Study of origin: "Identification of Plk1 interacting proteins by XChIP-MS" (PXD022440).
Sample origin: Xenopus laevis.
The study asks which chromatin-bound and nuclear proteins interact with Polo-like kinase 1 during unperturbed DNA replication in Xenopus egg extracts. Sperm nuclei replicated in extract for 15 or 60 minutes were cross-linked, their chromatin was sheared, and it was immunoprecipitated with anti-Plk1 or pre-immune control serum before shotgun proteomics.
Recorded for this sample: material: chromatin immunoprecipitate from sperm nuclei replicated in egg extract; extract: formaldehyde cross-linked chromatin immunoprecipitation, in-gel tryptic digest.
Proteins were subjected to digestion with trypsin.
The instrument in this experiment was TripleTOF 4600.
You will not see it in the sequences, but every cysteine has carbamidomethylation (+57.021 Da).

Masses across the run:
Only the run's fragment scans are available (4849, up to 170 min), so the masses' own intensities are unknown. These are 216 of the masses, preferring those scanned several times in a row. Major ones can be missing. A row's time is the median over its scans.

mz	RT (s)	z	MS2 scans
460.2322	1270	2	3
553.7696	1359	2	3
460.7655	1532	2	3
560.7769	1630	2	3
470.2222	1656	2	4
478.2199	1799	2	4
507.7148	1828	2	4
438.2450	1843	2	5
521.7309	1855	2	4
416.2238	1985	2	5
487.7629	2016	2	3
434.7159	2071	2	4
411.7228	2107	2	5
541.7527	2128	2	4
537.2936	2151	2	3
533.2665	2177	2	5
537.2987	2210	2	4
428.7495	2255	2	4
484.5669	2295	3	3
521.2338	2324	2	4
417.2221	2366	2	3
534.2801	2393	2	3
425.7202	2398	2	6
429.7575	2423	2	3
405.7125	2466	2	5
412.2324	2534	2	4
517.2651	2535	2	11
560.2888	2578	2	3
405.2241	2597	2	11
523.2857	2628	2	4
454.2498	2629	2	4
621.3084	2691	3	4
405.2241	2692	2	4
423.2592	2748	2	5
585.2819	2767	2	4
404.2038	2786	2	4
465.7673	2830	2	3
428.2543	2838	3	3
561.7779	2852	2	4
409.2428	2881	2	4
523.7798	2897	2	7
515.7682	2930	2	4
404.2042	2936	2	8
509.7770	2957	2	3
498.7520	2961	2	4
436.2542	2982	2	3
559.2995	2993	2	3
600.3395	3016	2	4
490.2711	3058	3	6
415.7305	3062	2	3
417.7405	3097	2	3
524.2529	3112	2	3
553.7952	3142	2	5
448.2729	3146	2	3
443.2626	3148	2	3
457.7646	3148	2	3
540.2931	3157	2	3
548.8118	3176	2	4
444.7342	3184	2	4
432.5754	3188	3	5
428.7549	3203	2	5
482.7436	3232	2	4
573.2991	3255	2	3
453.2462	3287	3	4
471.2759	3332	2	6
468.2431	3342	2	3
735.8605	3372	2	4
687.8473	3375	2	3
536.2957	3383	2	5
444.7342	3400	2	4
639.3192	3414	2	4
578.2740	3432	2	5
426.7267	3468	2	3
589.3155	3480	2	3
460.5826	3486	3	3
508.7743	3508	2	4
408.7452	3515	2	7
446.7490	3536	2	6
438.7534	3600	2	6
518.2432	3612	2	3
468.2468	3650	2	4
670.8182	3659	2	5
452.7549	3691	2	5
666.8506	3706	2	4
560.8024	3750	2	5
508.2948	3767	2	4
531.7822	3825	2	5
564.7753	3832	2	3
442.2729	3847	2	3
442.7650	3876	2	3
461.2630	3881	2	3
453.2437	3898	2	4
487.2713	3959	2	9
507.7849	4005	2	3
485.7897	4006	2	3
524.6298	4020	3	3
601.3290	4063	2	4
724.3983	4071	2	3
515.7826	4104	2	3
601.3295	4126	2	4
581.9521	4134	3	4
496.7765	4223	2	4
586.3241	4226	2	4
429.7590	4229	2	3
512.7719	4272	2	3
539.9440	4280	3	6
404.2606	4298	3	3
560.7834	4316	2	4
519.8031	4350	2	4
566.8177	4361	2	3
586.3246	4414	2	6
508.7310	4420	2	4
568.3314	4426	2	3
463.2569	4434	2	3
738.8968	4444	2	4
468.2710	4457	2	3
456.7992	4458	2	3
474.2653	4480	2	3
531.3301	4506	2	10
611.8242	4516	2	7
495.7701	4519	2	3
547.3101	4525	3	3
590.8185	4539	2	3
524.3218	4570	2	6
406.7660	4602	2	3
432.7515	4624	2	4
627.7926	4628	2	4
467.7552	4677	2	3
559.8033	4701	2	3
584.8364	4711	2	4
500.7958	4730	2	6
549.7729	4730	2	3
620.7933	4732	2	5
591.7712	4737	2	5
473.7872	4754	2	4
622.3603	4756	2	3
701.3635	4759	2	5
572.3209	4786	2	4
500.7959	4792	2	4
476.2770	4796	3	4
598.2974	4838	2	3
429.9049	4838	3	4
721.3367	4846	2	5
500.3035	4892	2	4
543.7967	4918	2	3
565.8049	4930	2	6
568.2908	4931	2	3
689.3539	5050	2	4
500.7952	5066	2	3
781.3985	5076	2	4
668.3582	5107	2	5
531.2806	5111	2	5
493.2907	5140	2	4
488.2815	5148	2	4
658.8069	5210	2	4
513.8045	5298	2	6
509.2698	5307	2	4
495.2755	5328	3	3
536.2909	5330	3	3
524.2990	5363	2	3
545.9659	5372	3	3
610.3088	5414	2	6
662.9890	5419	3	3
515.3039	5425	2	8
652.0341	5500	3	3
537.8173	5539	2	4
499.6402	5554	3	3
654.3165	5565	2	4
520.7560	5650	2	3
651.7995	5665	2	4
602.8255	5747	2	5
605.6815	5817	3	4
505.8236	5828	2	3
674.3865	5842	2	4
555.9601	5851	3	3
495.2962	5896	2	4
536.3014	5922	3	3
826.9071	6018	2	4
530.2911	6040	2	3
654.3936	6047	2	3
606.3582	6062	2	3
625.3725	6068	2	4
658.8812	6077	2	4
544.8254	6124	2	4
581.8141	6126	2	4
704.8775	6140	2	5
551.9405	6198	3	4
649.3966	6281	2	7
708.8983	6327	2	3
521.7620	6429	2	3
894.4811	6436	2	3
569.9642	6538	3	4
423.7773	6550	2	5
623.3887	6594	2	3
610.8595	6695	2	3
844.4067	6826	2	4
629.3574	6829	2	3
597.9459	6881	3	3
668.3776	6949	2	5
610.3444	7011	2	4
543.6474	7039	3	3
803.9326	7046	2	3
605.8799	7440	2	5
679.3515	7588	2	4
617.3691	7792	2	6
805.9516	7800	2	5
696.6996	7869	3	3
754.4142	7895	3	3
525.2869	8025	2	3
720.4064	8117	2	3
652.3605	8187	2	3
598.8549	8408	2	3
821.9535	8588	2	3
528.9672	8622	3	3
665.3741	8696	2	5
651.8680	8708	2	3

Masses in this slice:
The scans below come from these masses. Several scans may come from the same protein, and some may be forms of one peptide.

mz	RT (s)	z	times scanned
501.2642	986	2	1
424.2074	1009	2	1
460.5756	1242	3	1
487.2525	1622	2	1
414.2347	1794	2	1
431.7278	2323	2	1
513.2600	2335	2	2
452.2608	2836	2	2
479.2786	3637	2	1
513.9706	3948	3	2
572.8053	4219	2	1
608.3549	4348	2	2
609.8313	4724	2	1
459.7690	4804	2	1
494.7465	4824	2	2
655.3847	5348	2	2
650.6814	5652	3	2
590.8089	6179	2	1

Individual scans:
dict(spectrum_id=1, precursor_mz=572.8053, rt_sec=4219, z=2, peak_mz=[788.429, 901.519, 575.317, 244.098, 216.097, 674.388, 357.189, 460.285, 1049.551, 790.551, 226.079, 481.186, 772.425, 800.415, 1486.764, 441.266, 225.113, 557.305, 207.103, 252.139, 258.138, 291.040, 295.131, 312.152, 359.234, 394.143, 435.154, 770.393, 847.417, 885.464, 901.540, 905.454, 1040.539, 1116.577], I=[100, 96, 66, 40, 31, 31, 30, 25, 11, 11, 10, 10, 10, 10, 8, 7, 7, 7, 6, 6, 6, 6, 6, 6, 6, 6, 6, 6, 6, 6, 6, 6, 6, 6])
Best candidate: NEINVDTLAR, 99%
Protein: ER membrane protein complex subunit 1 (emc1, Q6NRB9)
Annotated peaks: 359.234 is y3 | 460.285 is y4 | 575.317 is y5 | 674.388 is y6 | 788.429 is y7 | 901.519 is y8 | 244.098 is b2 | 557.305 is y5-H2O | 226.079 is b2-H2O | 216.097 is a2

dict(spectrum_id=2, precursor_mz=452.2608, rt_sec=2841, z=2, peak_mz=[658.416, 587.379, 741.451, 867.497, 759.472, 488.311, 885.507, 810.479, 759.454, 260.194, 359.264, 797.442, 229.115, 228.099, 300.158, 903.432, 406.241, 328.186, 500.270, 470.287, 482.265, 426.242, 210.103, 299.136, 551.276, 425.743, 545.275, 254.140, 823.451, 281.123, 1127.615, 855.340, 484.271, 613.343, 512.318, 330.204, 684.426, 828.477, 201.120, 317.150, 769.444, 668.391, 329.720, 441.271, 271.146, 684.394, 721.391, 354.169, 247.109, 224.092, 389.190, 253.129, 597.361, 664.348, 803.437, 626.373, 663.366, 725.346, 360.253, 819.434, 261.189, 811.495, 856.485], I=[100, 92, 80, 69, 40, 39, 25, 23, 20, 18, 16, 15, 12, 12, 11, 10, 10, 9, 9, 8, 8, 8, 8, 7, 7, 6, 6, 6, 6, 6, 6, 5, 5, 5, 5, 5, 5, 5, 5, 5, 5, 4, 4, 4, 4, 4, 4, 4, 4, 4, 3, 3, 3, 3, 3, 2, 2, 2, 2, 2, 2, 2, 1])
Best candidate: GSTAVEVLK, 99%
Protein: Solute carrier family 25 member 3 (slc25a3.L, Q7ZTJ1)
Annotated peaks: 260.194 is y2 | 359.264 is y3 | 488.311 is y4 | 587.379 is y5 | 658.416 is y6 | 759.454 is y7 | 317.150 is b4 | 741.451 is y7-H2O | 828.477 is y8-H2O | 228.099 is b3-H2O | 299.136 is b4-H2O | 300.158 is internal AVE | 328.186 is internal VEV | 441.271 is internal VEVL

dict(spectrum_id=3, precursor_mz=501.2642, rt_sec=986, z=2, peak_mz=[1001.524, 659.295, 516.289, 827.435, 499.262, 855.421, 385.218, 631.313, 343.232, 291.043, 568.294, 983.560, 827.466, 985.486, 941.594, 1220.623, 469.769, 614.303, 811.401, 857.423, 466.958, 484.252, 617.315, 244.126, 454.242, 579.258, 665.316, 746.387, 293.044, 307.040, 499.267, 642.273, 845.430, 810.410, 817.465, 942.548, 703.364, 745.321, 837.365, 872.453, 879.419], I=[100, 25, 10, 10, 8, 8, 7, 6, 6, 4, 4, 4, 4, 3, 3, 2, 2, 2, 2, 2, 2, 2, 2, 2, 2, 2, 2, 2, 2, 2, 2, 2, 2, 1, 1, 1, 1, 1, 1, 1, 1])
Best candidate: RVENCPVK, 98%
Protein: peptidylprolyl isomerase (fkbp2.L, Q7ZYC8)
Annotated peaks: 343.232 is y3 | 617.315 is y5 | 845.430 is y7 | 385.218 is b3 | 499.262 is b4 | 659.295 is b5 | 855.421 is b7 | 642.273 is b5-NH3 | 1001.524 is precursor

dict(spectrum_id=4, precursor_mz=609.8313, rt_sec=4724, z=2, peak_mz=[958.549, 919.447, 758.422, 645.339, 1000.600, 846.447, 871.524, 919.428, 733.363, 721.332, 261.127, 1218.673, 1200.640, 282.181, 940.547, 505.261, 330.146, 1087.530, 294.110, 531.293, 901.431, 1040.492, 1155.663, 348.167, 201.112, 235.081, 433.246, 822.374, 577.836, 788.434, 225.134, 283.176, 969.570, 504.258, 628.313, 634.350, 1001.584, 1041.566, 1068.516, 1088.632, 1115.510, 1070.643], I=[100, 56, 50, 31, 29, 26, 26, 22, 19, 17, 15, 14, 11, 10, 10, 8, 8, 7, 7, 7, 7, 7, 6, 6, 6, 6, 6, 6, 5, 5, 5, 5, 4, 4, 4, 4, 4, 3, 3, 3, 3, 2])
Best candidate: LM[+15.9949]SLINENIR, 90%
Protein: MGC68696 protein (cyp2j6l.L, Q6PAZ4)
Annotated peaks: 531.293 is y4 | 645.339 is y5 | 758.422 is y6 | 871.524 is y7 | 958.549 is y8 | 261.127 is b2 | 348.167 is b3 | 628.313 is y5-NH3 | 940.547 is y8-H2O | 330.146 is b3-H2O | 577.836 is precursor-CH4SO²⁺

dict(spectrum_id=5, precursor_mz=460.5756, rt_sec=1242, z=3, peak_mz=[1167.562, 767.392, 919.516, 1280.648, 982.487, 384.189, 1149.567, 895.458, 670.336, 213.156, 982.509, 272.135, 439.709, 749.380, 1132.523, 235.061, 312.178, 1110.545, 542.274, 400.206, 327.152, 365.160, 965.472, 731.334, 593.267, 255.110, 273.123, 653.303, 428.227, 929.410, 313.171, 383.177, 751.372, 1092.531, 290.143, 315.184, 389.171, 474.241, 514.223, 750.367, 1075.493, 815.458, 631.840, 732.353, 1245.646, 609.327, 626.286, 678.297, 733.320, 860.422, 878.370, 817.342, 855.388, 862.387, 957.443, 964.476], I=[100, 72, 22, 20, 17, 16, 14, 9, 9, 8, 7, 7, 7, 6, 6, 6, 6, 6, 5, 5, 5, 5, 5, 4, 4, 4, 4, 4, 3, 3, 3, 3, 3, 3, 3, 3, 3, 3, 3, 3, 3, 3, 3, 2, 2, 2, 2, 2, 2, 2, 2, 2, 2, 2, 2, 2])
Best candidate: VIGQSQPQTEHR, 99%
Protein: MGC68696 protein (cyp2j6l.L, Q6PAZ4)
Annotated peaks: 312.178 is y2 | 542.274 is y4 | 670.336 is y5 | 767.392 is y6 | 384.189 is y6²⁺ | 895.458 is y7 | 982.487 is y8 | 1110.545 is y9 | 1167.562 is y10 | 1280.648 is y11 | 213.156 is b2 | 653.303 is y5-NH3 | 327.152 is y5-NH3²⁺ | 749.380 is y6-H2O | 750.367 is y6-NH3 | 439.709 is y7-NH3²⁺ | 964.476 is y8-H2O | 965.472 is y8-NH3 | 1092.531 is y9-H2O | 1149.567 is y10-H2O | 255.110 is internal GQS-H2O | 273.123 is internal GQS

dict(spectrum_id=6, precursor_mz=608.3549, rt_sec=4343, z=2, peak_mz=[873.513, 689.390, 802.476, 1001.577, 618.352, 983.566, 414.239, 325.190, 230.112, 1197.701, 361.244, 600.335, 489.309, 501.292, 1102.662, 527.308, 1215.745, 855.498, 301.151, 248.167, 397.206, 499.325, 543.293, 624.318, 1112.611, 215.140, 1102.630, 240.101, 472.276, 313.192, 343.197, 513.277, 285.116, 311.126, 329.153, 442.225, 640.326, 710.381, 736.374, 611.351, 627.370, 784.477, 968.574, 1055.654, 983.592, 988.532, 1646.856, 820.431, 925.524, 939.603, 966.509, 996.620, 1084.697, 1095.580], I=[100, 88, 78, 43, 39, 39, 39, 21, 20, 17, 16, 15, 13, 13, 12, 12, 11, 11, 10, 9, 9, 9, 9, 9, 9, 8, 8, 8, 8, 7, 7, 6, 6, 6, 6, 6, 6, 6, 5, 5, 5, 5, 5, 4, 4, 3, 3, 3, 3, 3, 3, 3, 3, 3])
Best candidate: LTQALAEQLTK, 99%
Protein: Vitellogenin-A2 (P18709)
Annotated peaks: 248.167 is y2 | 361.244 is y3 | 489.309 is y4 | 618.352 is y5 | 689.390 is y6 | 802.476 is y7 | 873.513 is y8 | 1001.577 is y9 | 501.292 is y9²⁺ | 1102.630 is y10 | 215.140 is b2 | 343.197 is b3 | 414.239 is b4 | 472.276 is y4-NH3 | 600.335 is y5-H2O | 784.477 is y7-H2O | 855.498 is y8-H2O | 983.566 is y9-H2O | 543.293 is y10-NH3²⁺ | 325.190 is b3-H2O | 397.206 is b4-NH3 | 710.381 is b7-NH3 | 301.151 is internal TQA | 313.192 is internal QAL

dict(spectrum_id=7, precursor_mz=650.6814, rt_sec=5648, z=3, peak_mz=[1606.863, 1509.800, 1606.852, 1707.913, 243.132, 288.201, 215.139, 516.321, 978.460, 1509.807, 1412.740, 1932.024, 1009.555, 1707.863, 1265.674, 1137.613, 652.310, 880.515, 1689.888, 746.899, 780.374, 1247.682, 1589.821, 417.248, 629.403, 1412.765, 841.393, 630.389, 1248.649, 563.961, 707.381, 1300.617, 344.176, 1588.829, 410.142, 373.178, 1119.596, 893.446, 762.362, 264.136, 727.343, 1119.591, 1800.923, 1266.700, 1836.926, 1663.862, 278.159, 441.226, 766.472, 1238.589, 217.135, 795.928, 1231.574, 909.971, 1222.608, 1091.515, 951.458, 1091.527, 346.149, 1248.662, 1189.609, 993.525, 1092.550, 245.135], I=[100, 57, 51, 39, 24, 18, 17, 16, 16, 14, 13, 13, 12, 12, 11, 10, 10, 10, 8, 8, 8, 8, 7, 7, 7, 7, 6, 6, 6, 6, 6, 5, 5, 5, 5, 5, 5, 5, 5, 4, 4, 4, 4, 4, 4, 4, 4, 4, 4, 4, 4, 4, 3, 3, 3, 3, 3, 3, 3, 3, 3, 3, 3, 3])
Best candidate: IETPPFQQENHLVEIR, 99%
Protein: Vitellogenin-A2 (P18709)
Annotated peaks: 288.201 is y2 | 417.248 is y3 | 516.321 is y4 | 629.403 is y5 | 766.472 is y6 | 880.515 is y7 | 1009.555 is y8 | 1137.613 is y9 | 1265.674 is y10 | 1412.740 is y11 | 1509.800 is y12 | 1606.852 is y13 | 1707.863 is y14 | 1836.926 is y15 | 243.132 is b2 | 344.176 is b3 | 441.226 is b4 | 1119.591 is y9-H2O | 1247.682 is y10-H2O | 1248.649 is y10-NH3 | 746.899 is y12-NH3²⁺ | 1588.829 is y13-H2O | 1589.821 is y13-NH3 | 1689.888 is y14-H2O | 909.971 is y15-H2O²⁺ | 652.310 is b11-H2O²⁺ | 215.139 is a2 | 727.343 is internal PPFQQE

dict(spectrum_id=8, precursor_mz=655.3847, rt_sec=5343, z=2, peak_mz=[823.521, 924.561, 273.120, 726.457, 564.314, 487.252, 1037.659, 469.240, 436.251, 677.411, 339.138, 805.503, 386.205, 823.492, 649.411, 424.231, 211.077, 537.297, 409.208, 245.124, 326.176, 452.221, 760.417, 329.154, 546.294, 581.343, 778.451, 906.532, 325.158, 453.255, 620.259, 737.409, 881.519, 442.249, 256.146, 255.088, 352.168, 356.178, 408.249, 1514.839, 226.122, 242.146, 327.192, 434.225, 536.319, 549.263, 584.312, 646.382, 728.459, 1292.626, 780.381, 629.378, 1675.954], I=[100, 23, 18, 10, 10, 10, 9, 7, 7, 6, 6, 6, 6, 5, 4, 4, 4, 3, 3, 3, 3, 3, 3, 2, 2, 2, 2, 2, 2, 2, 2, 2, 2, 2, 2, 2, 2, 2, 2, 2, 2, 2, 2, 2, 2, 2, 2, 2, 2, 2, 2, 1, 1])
Best candidate: SGQLTPPQIQLK, 90%
Protein: Vitellogenin-A2 (P18709)
Annotated peaks: 726.457 is y6 | 823.492 is y7 | 924.561 is y8 | 1037.659 is y9 | 273.120 is b3 | 386.205 is b4 | 487.252 is b5 | 584.312 is b6 | 906.532 is y8-H2O | 469.240 is b5-H2O | 245.124 is a3 | 646.382 is precursor-H2O²⁺ | 564.314 is internal PPQIQ

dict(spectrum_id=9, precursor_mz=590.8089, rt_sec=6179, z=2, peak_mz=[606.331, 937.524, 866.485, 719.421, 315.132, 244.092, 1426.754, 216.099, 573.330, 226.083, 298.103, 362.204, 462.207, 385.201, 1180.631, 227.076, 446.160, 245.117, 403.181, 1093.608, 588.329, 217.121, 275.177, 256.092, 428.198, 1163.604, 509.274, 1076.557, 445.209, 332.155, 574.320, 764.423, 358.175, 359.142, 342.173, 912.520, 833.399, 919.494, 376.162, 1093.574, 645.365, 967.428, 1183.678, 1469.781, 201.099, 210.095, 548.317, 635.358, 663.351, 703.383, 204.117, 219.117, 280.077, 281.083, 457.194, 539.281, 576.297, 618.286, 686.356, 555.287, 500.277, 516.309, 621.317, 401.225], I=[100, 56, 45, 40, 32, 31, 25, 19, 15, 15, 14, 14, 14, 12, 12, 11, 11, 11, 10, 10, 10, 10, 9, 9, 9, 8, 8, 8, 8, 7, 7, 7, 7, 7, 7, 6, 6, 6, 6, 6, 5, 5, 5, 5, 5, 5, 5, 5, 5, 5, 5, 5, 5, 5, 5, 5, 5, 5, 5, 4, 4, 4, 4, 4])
Best candidate: NEAFLPFSAGK, 99%
Protein: MGC68696 protein (cyp2j6l.L, Q6PAZ4)
Annotated peaks: 275.177 is y3 | 362.204 is y4 | 509.274 is y5 | 606.331 is y6 | 719.421 is y7 | 866.485 is y8 | 937.524 is y9 | 244.092 is b2 | 315.132 is b3 | 462.207 is b4 | 588.329 is y6-H2O | 919.494 is y9-H2O | 226.083 is b2-H2O | 298.103 is b3-NH3 | 216.099 is a2 | 219.117 is internal AF

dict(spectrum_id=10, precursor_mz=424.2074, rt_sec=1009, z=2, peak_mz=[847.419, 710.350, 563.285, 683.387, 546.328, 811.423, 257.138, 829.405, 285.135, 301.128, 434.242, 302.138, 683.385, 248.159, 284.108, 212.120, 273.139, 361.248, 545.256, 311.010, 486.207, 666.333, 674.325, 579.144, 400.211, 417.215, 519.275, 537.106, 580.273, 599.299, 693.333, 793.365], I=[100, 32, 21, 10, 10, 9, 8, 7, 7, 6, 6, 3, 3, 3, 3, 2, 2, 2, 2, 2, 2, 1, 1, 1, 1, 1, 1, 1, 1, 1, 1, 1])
Best candidate: HFETTGR, 95%
Protein: Vitellogenin-A2 (P18709)
Annotated peaks: 434.242 is y4 | 563.285 is y5 | 710.350 is y6 | 285.135 is b2 | 417.215 is y4-NH3 | 273.139 is y5-H2O²⁺ | 693.333 is y6-NH3 | 257.138 is a2

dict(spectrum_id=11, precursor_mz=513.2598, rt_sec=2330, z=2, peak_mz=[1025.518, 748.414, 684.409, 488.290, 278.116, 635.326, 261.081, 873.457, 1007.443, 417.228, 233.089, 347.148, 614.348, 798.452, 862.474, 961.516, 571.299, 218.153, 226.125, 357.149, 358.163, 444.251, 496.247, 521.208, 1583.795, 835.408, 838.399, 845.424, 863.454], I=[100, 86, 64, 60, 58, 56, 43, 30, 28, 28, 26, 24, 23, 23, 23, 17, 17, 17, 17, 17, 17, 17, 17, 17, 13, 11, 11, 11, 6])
Best candidate: YNLM[+15.9949]AGAAAK, 90%
Protein: Vitellogenin-A2 (P18709)
Annotated peaks: 218.153 is y2 | 488.290 is y6 | 635.326 is y7 | 748.414 is y8 | 278.116 is b2 | 684.409 is y8-CH4SO | 845.424 is y9-NH3 | 521.208 is b4-NH3 | 1025.518 is precursor

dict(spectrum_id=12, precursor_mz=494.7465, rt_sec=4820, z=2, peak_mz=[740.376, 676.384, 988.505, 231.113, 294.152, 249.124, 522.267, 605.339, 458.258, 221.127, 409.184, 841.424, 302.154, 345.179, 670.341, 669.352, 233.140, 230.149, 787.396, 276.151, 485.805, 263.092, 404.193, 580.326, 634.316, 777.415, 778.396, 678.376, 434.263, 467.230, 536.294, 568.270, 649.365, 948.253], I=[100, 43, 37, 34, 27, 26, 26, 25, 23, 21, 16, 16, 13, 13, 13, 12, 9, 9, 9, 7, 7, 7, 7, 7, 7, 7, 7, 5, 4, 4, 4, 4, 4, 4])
Best candidate: FTAFLDM[+15.9949]K, 99%
Protein: Vitellogenin-A2 (P18709)
Annotated peaks: 294.152 is y2 | 409.184 is y3 | 522.267 is y4 | 740.376 is y6 | 841.424 is y7 | 249.124 is b2 | 580.326 is b5 | 345.179 is y3-CH4SO | 605.339 is y5-CH4SO | 231.113 is b2-H2O | 302.154 is b3-H2O

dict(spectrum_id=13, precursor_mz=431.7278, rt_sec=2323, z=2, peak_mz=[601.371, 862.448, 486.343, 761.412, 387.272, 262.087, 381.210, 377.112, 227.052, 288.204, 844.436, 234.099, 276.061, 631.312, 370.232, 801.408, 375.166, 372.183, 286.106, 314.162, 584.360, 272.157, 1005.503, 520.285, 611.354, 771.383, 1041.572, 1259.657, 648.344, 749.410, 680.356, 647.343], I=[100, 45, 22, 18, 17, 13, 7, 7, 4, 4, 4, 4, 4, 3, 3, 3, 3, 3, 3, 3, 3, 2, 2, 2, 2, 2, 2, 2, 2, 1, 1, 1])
Best candidate: TCDVVIR, 99%
Protein: Vitellogenin-A2 (P18709)
Annotated peaks: 288.204 is y2 | 387.272 is y3 | 486.343 is y4 | 601.371 is y5 | 761.412 is y6 | 381.210 is y6²⁺ | 262.087 is b2 | 377.112 is b3 | 862.448 is precursor

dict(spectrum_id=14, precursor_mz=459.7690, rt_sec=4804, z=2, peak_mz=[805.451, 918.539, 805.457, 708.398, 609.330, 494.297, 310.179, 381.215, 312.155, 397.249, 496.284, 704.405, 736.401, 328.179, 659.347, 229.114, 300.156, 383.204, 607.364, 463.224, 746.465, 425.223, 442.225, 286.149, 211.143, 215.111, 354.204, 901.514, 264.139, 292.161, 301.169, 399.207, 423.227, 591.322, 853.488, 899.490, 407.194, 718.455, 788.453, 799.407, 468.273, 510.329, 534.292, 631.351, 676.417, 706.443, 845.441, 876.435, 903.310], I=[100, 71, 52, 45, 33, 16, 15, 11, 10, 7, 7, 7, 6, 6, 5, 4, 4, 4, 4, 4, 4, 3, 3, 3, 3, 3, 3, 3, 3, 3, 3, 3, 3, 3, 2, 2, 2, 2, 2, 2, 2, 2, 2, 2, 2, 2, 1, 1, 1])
Best candidate: LPVEVAYK, 95%
Protein: Epiplakin (XELAEV_18034139mg, A0A974CKL8)
Annotated peaks: 310.179 is y2 | 381.215 is y3 | 609.330 is y5 | 708.398 is y6 | 805.451 is y7 | 211.143 is b2 | 591.322 is y5-H2O | 918.539 is precursor | 300.156 is internal EVA | 463.224 is internal EVAY | 659.347 is internal PVEVAY

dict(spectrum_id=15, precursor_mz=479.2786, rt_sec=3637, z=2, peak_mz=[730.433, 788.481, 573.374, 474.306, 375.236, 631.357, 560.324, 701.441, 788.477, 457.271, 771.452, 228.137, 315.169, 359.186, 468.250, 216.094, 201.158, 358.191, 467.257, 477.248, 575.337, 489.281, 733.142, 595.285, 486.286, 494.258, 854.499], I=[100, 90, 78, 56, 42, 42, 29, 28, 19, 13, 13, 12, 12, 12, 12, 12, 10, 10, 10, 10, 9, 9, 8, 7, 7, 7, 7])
Best candidate: NIVAALNSR, 90%
Protein: a variant or close relative of ER membrane protein complex subunit 1 (emc1, Q6NRB9)
Annotated peaks: 489.281 is y4 | 560.324 is y5 | 631.357 is y6 | 730.433 is y7 | 228.137 is b2 | 358.191 is y3-H2O | 315.169 is internal LNS

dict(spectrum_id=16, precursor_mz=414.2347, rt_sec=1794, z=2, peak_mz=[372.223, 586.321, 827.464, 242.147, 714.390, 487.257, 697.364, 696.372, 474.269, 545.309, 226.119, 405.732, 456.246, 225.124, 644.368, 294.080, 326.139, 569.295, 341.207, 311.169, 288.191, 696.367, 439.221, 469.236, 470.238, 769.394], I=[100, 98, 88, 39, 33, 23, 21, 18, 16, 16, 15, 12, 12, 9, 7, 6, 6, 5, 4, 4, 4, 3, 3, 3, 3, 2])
Best candidate: LQVDPQK, 50%; IQVDPQK, 50%
Protein: Solute carrier family 25 member 3 (slc25a3.L, Q7ZTJ1)
Annotated peaks for the leading candidate: 372.223 is y3 | 487.257 is y4 | 586.321 is y5 | 714.390 is y6 | 242.147 is b2 | 456.246 is b4 | 469.236 is y4-H2O | 569.295 is y5-NH3 | 696.367 is y6-H2O | 697.364 is y6-NH3 | 225.124 is b2-NH3 | 439.221 is b4-NH3 | 827.464 is precursor | 226.119 is internal PQ

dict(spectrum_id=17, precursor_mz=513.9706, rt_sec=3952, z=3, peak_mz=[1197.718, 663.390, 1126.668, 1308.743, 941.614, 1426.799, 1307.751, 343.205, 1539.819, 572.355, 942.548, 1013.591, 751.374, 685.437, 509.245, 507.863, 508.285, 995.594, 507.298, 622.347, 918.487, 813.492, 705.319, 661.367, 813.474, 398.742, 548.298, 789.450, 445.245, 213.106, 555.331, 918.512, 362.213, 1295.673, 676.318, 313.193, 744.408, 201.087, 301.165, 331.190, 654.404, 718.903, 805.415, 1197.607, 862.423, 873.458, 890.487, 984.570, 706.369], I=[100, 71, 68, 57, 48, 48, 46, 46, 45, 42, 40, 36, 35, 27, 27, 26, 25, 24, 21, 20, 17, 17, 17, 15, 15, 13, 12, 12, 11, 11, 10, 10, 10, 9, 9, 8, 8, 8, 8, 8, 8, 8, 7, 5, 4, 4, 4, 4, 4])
Relative to scan 6, the neutral mass is about 324.19 Da heavier. Moved by the same mass: that scan's y2 to 572.355 (y5 here), y3 to 685.437 (y6 here), y4 to 813.492 (y7 here), y5 to 942.548 (y8 here), y6 to 1013.591 (y9 here).
Best candidate: LTQALAEQLTKPAR, 99%
Protein: Vitellogenin-A2 (P18709)
Annotated peaks: 343.205 is y3 | 572.355 is y5 | 685.437 is y6 | 813.492 is y7 | 942.548 is y8 | 1013.591 is y9 | 507.298 is y9²⁺ | 1126.668 is y10 | 1197.718 is y11 | 663.390 is y12²⁺ | 1426.799 is y13 | 555.331 is y5-NH3 | 398.742 is y7-NH3²⁺ | 1307.751 is y12-H2O | 1308.743 is y12-NH3 | 508.285 is precursor-NH3³⁺ | 201.087 is internal AE

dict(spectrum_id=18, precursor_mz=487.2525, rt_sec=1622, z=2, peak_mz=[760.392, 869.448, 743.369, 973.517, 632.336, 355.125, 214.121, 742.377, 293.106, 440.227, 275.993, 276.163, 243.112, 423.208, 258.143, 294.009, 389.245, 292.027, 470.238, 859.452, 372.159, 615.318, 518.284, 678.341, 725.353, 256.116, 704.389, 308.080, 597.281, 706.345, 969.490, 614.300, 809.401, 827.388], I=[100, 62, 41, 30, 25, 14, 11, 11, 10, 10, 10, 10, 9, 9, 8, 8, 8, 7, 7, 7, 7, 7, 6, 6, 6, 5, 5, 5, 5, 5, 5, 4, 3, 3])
Best candidate: NVQNEIEK, 99%
Protein: MGC68696 protein (cyp2j6l.L, Q6PAZ4)
Annotated peaks: 276.163 is y2 | 389.245 is y3 | 518.284 is y4 | 632.336 is y5 | 760.392 is y6 | 859.452 is y7 | 214.121 is b2 | 827.388 is b7 | 258.143 is y2-H2O | 742.377 is y6-H2O | 743.369 is y6-NH3 | 809.401 is b7-H2O | 243.112 is internal QN

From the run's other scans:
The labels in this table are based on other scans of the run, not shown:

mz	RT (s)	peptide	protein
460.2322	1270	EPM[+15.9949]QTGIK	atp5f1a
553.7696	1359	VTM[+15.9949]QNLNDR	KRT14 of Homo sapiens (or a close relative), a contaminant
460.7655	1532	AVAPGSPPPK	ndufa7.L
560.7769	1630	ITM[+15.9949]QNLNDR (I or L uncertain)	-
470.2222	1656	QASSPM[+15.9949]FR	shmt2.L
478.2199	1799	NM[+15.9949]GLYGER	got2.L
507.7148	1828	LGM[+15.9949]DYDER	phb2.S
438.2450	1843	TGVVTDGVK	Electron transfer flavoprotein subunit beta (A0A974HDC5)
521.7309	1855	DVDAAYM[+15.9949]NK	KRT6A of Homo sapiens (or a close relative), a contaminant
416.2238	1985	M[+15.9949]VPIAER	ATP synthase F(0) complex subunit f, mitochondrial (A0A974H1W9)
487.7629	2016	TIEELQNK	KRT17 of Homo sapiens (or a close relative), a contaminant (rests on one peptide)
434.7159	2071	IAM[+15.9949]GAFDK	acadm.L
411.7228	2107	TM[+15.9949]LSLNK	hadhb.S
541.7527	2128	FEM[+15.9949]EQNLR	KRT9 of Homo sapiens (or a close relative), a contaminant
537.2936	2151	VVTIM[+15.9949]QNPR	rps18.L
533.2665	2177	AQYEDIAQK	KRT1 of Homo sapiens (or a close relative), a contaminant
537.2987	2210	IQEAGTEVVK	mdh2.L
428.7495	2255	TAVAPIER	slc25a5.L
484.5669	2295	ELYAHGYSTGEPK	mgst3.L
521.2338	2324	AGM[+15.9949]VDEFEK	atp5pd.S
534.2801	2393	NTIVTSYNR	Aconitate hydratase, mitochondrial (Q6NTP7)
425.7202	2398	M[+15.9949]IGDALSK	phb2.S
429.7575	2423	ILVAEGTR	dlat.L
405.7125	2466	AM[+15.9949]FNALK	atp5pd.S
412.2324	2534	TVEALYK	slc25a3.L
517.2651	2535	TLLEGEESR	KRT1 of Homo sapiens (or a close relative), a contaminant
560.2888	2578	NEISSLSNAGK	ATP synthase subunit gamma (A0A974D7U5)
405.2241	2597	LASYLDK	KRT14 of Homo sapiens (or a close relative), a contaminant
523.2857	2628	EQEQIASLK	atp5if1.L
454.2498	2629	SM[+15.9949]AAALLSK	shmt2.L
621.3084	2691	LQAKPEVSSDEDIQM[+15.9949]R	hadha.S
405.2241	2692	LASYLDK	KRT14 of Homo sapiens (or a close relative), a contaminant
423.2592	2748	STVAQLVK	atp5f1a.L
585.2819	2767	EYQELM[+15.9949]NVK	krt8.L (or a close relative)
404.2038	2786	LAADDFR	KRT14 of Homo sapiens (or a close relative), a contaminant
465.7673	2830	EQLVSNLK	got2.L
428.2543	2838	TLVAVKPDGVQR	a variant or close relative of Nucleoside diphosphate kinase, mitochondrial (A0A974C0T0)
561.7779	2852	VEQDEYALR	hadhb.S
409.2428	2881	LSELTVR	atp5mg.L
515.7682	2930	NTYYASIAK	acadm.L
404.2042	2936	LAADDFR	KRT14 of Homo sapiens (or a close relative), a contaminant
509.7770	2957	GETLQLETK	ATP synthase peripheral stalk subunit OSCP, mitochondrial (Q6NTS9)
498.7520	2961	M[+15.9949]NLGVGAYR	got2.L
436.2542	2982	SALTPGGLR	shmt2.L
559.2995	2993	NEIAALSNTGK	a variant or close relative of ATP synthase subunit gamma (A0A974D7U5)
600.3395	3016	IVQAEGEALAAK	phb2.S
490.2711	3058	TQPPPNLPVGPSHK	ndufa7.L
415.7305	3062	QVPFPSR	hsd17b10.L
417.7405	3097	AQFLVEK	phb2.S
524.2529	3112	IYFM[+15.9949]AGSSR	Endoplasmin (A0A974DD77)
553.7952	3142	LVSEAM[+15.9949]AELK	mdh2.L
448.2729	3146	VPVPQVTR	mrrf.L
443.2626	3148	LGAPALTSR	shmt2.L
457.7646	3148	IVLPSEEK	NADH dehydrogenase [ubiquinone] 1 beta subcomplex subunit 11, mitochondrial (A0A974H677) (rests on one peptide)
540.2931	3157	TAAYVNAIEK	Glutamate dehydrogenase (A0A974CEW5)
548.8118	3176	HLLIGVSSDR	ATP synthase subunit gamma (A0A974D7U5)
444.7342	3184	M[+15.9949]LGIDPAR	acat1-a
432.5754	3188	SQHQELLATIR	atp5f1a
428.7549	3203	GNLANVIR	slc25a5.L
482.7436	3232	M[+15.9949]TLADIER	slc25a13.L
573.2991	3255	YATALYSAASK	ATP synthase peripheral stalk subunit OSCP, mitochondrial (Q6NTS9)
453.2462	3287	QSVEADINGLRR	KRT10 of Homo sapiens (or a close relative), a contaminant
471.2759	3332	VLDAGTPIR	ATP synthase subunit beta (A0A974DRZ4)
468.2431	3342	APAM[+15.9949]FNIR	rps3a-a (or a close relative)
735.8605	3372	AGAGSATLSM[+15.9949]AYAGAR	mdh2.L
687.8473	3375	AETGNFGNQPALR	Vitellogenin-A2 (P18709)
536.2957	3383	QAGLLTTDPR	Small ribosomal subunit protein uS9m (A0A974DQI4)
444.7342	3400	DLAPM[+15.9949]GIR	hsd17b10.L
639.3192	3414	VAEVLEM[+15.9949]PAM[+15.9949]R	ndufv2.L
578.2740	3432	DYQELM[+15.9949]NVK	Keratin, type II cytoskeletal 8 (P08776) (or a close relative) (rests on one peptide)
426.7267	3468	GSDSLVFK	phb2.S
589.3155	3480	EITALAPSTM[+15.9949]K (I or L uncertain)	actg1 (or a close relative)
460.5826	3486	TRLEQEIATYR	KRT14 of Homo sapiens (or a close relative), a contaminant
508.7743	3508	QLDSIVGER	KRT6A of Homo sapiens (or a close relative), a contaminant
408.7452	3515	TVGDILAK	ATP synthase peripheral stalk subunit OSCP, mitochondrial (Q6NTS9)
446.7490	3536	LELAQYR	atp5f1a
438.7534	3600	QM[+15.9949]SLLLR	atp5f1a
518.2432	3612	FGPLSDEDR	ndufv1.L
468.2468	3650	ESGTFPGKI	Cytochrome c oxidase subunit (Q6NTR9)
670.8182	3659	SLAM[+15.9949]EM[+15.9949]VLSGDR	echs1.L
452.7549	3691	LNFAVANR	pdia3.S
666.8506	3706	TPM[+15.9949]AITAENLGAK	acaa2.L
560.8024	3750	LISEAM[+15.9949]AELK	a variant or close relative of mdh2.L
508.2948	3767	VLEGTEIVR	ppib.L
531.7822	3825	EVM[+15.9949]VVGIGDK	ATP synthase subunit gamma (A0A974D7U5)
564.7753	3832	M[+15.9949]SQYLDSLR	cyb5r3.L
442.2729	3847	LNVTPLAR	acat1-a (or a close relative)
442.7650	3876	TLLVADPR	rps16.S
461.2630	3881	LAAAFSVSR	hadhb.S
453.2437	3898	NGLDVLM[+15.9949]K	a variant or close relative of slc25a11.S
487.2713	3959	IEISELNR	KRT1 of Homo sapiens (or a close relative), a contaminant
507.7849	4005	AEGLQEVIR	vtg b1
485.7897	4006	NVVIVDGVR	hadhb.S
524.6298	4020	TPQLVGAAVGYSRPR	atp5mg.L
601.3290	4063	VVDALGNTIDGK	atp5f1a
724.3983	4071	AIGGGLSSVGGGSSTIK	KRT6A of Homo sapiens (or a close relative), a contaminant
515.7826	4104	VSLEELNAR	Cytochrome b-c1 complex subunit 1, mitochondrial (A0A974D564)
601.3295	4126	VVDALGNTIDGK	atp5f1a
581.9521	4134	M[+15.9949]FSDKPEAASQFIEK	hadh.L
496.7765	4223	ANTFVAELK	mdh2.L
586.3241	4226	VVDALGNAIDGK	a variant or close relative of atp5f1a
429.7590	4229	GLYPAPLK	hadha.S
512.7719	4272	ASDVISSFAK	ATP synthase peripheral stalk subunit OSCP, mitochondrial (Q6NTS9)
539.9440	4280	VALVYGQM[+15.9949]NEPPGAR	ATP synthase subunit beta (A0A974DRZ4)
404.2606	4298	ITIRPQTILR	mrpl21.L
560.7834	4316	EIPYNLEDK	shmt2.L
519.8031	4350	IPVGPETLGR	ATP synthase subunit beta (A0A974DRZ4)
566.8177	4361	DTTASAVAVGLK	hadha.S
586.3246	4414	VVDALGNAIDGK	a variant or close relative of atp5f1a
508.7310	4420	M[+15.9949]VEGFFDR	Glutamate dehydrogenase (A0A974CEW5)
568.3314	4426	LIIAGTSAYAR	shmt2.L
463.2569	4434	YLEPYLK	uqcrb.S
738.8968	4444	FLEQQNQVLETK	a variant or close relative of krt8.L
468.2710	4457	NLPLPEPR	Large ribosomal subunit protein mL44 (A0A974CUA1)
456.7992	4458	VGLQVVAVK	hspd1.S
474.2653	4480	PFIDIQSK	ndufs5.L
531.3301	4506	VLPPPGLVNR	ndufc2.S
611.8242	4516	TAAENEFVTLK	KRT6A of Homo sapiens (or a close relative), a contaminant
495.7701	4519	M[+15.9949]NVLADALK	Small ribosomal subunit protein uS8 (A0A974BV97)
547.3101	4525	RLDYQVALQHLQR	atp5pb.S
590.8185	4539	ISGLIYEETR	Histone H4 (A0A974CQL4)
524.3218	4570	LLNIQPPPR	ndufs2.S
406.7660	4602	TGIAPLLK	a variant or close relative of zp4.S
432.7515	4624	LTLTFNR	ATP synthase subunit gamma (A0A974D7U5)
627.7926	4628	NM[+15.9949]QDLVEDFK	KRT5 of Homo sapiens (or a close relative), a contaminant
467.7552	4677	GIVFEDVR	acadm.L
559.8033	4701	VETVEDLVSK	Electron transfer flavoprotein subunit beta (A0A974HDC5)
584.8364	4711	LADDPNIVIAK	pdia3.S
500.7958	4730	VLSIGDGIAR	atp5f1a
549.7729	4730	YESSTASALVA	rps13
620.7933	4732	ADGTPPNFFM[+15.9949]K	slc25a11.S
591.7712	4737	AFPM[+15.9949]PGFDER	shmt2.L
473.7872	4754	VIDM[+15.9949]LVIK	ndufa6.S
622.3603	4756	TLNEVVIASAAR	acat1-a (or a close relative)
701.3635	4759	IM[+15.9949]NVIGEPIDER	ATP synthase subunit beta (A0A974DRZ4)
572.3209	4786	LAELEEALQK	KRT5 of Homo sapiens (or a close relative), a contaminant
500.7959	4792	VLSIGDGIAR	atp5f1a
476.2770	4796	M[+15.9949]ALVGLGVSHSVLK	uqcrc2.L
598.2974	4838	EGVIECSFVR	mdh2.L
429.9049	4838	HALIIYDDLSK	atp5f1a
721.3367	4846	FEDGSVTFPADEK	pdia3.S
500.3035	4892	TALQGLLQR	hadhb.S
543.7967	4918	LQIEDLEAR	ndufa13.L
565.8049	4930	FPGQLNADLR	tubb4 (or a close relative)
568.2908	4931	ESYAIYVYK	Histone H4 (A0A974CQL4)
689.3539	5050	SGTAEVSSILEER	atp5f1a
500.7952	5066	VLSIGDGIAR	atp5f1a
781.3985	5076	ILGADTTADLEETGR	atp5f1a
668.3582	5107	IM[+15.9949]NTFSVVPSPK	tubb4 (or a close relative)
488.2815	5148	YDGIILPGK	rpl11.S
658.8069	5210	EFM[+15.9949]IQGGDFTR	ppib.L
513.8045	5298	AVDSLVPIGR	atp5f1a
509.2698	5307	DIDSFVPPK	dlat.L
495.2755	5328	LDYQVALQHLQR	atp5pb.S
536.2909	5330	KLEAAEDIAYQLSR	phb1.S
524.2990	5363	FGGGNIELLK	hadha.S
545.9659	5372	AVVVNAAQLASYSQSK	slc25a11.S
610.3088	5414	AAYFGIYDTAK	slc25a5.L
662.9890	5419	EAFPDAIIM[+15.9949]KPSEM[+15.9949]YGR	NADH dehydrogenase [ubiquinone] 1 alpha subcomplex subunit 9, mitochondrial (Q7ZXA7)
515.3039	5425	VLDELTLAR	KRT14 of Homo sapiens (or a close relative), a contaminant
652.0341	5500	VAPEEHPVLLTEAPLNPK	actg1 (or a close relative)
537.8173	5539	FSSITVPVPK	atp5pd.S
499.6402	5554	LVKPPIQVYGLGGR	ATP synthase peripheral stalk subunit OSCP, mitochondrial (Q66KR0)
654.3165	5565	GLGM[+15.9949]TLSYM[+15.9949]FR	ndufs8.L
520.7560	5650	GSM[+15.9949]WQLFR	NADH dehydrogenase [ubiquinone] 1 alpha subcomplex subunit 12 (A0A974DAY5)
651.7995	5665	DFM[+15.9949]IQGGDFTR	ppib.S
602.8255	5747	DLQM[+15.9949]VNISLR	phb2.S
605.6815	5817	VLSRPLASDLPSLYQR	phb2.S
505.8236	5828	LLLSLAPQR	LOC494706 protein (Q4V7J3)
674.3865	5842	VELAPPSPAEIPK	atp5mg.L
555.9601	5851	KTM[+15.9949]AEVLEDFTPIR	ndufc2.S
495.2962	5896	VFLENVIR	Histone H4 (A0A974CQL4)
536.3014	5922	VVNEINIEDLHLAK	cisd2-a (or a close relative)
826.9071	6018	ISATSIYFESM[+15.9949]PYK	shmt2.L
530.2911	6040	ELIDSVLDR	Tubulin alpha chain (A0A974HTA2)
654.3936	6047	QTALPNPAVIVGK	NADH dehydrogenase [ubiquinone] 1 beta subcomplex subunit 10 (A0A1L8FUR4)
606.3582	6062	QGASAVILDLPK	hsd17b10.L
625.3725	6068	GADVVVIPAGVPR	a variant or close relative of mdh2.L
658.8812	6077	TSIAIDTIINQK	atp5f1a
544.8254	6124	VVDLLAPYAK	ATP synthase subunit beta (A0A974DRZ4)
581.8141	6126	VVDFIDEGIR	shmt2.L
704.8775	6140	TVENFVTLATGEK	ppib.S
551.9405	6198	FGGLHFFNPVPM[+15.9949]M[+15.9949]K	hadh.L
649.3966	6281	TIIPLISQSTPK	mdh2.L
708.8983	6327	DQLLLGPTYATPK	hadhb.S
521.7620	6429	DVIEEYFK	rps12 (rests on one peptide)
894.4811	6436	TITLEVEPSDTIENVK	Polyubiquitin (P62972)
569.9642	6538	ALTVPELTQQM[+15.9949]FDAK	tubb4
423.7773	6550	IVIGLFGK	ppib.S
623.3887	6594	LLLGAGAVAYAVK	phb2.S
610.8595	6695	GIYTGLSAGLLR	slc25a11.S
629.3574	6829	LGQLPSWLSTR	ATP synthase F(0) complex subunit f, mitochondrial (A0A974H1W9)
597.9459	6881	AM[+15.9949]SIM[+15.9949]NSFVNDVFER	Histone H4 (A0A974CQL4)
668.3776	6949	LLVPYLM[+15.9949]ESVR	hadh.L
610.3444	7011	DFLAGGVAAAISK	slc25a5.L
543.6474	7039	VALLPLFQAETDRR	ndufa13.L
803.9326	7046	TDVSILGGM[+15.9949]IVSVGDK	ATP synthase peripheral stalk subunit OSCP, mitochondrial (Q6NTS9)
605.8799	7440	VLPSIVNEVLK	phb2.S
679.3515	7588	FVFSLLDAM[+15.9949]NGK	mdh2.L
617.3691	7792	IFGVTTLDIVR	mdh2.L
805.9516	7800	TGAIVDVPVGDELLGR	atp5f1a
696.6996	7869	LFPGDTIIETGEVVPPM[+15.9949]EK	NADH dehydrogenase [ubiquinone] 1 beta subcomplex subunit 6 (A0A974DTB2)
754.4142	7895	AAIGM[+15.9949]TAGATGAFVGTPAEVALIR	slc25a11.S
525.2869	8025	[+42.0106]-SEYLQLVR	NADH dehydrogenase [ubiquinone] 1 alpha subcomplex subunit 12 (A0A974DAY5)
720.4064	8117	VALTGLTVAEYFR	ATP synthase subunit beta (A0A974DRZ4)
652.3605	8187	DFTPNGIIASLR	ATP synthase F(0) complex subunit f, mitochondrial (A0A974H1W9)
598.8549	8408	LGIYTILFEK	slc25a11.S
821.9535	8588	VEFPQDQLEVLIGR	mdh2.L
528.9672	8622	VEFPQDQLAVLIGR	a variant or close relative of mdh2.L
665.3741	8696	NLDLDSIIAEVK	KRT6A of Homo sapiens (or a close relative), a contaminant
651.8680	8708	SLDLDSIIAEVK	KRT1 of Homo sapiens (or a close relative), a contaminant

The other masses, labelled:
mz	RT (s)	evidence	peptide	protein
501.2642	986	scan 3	RVENCPVK	fkbp2.L
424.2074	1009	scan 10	HFETTGR	Vitellogenin-A2 (P18709)
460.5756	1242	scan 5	VIGQSQPQTEHR	cyp2j6l.L
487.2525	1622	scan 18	NVQNEIEK	cyp2j6l.L
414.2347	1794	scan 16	LQVDPQK (I or L uncertain)	slc25a3.L
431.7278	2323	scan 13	TCDVVIR	Vitellogenin-A2 (P18709)
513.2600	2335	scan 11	YNLM[+15.9949]AGAAAK	Vitellogenin-A2 (P18709)
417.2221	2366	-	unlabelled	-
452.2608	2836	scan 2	GSTAVEVLK	slc25a3.L
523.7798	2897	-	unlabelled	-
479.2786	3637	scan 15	NIVAALNSR	a variant or close relative of emc1
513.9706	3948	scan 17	LTQALAEQLTKPAR	Vitellogenin-A2 (P18709)
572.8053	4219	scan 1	NEINVDTLAR	emc1
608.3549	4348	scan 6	LTQALAEQLTK	Vitellogenin-A2 (P18709)
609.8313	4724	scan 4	LM[+15.9949]SLINENIR	cyp2j6l.L
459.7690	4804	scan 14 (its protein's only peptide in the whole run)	LPVEVAYK	Epiplakin (A0A974CKL8) (rests on one peptide)
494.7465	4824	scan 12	FTAFLDM[+15.9949]K	Vitellogenin-A2 (P18709)
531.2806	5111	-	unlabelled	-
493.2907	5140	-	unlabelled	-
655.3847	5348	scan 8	SGQLTPPQIQLK	Vitellogenin-A2 (P18709)
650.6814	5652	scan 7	IETPPFQQENHLVEIR	Vitellogenin-A2 (P18709)
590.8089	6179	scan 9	NEAFLPFSAGK	cyp2j6l.L
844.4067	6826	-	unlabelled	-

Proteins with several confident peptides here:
- Scans 1 and 15: 2 peptides of ER membrane protein complex subunit 1 (emc1, Q6NRB9) or of its close relatives.
- Scans 2 and 16: 2 peptides of Solute carrier family 25 member 3 (slc25a3.L, Q7ZTJ1). These scans cover residues 90-96 and 293-301 of its 359 residues.
- Scans 4, 5, 9 and 18: 4 peptides of MGC68696 protein (cyp2j6l.L, Q6PAZ4). These scans cover residues 202-211, 326-345 and 425-435 of its 492 residues.
- Scans 6, 7, 8, 10, 11, 12, 13 and 17: 8 peptides of Vitellogenin-A2 (P18709). These scans cover residues 95-108, 269-280, 640-649, 884-891, 897-912, 946-952 and 1481-1487 of its 1807 residues.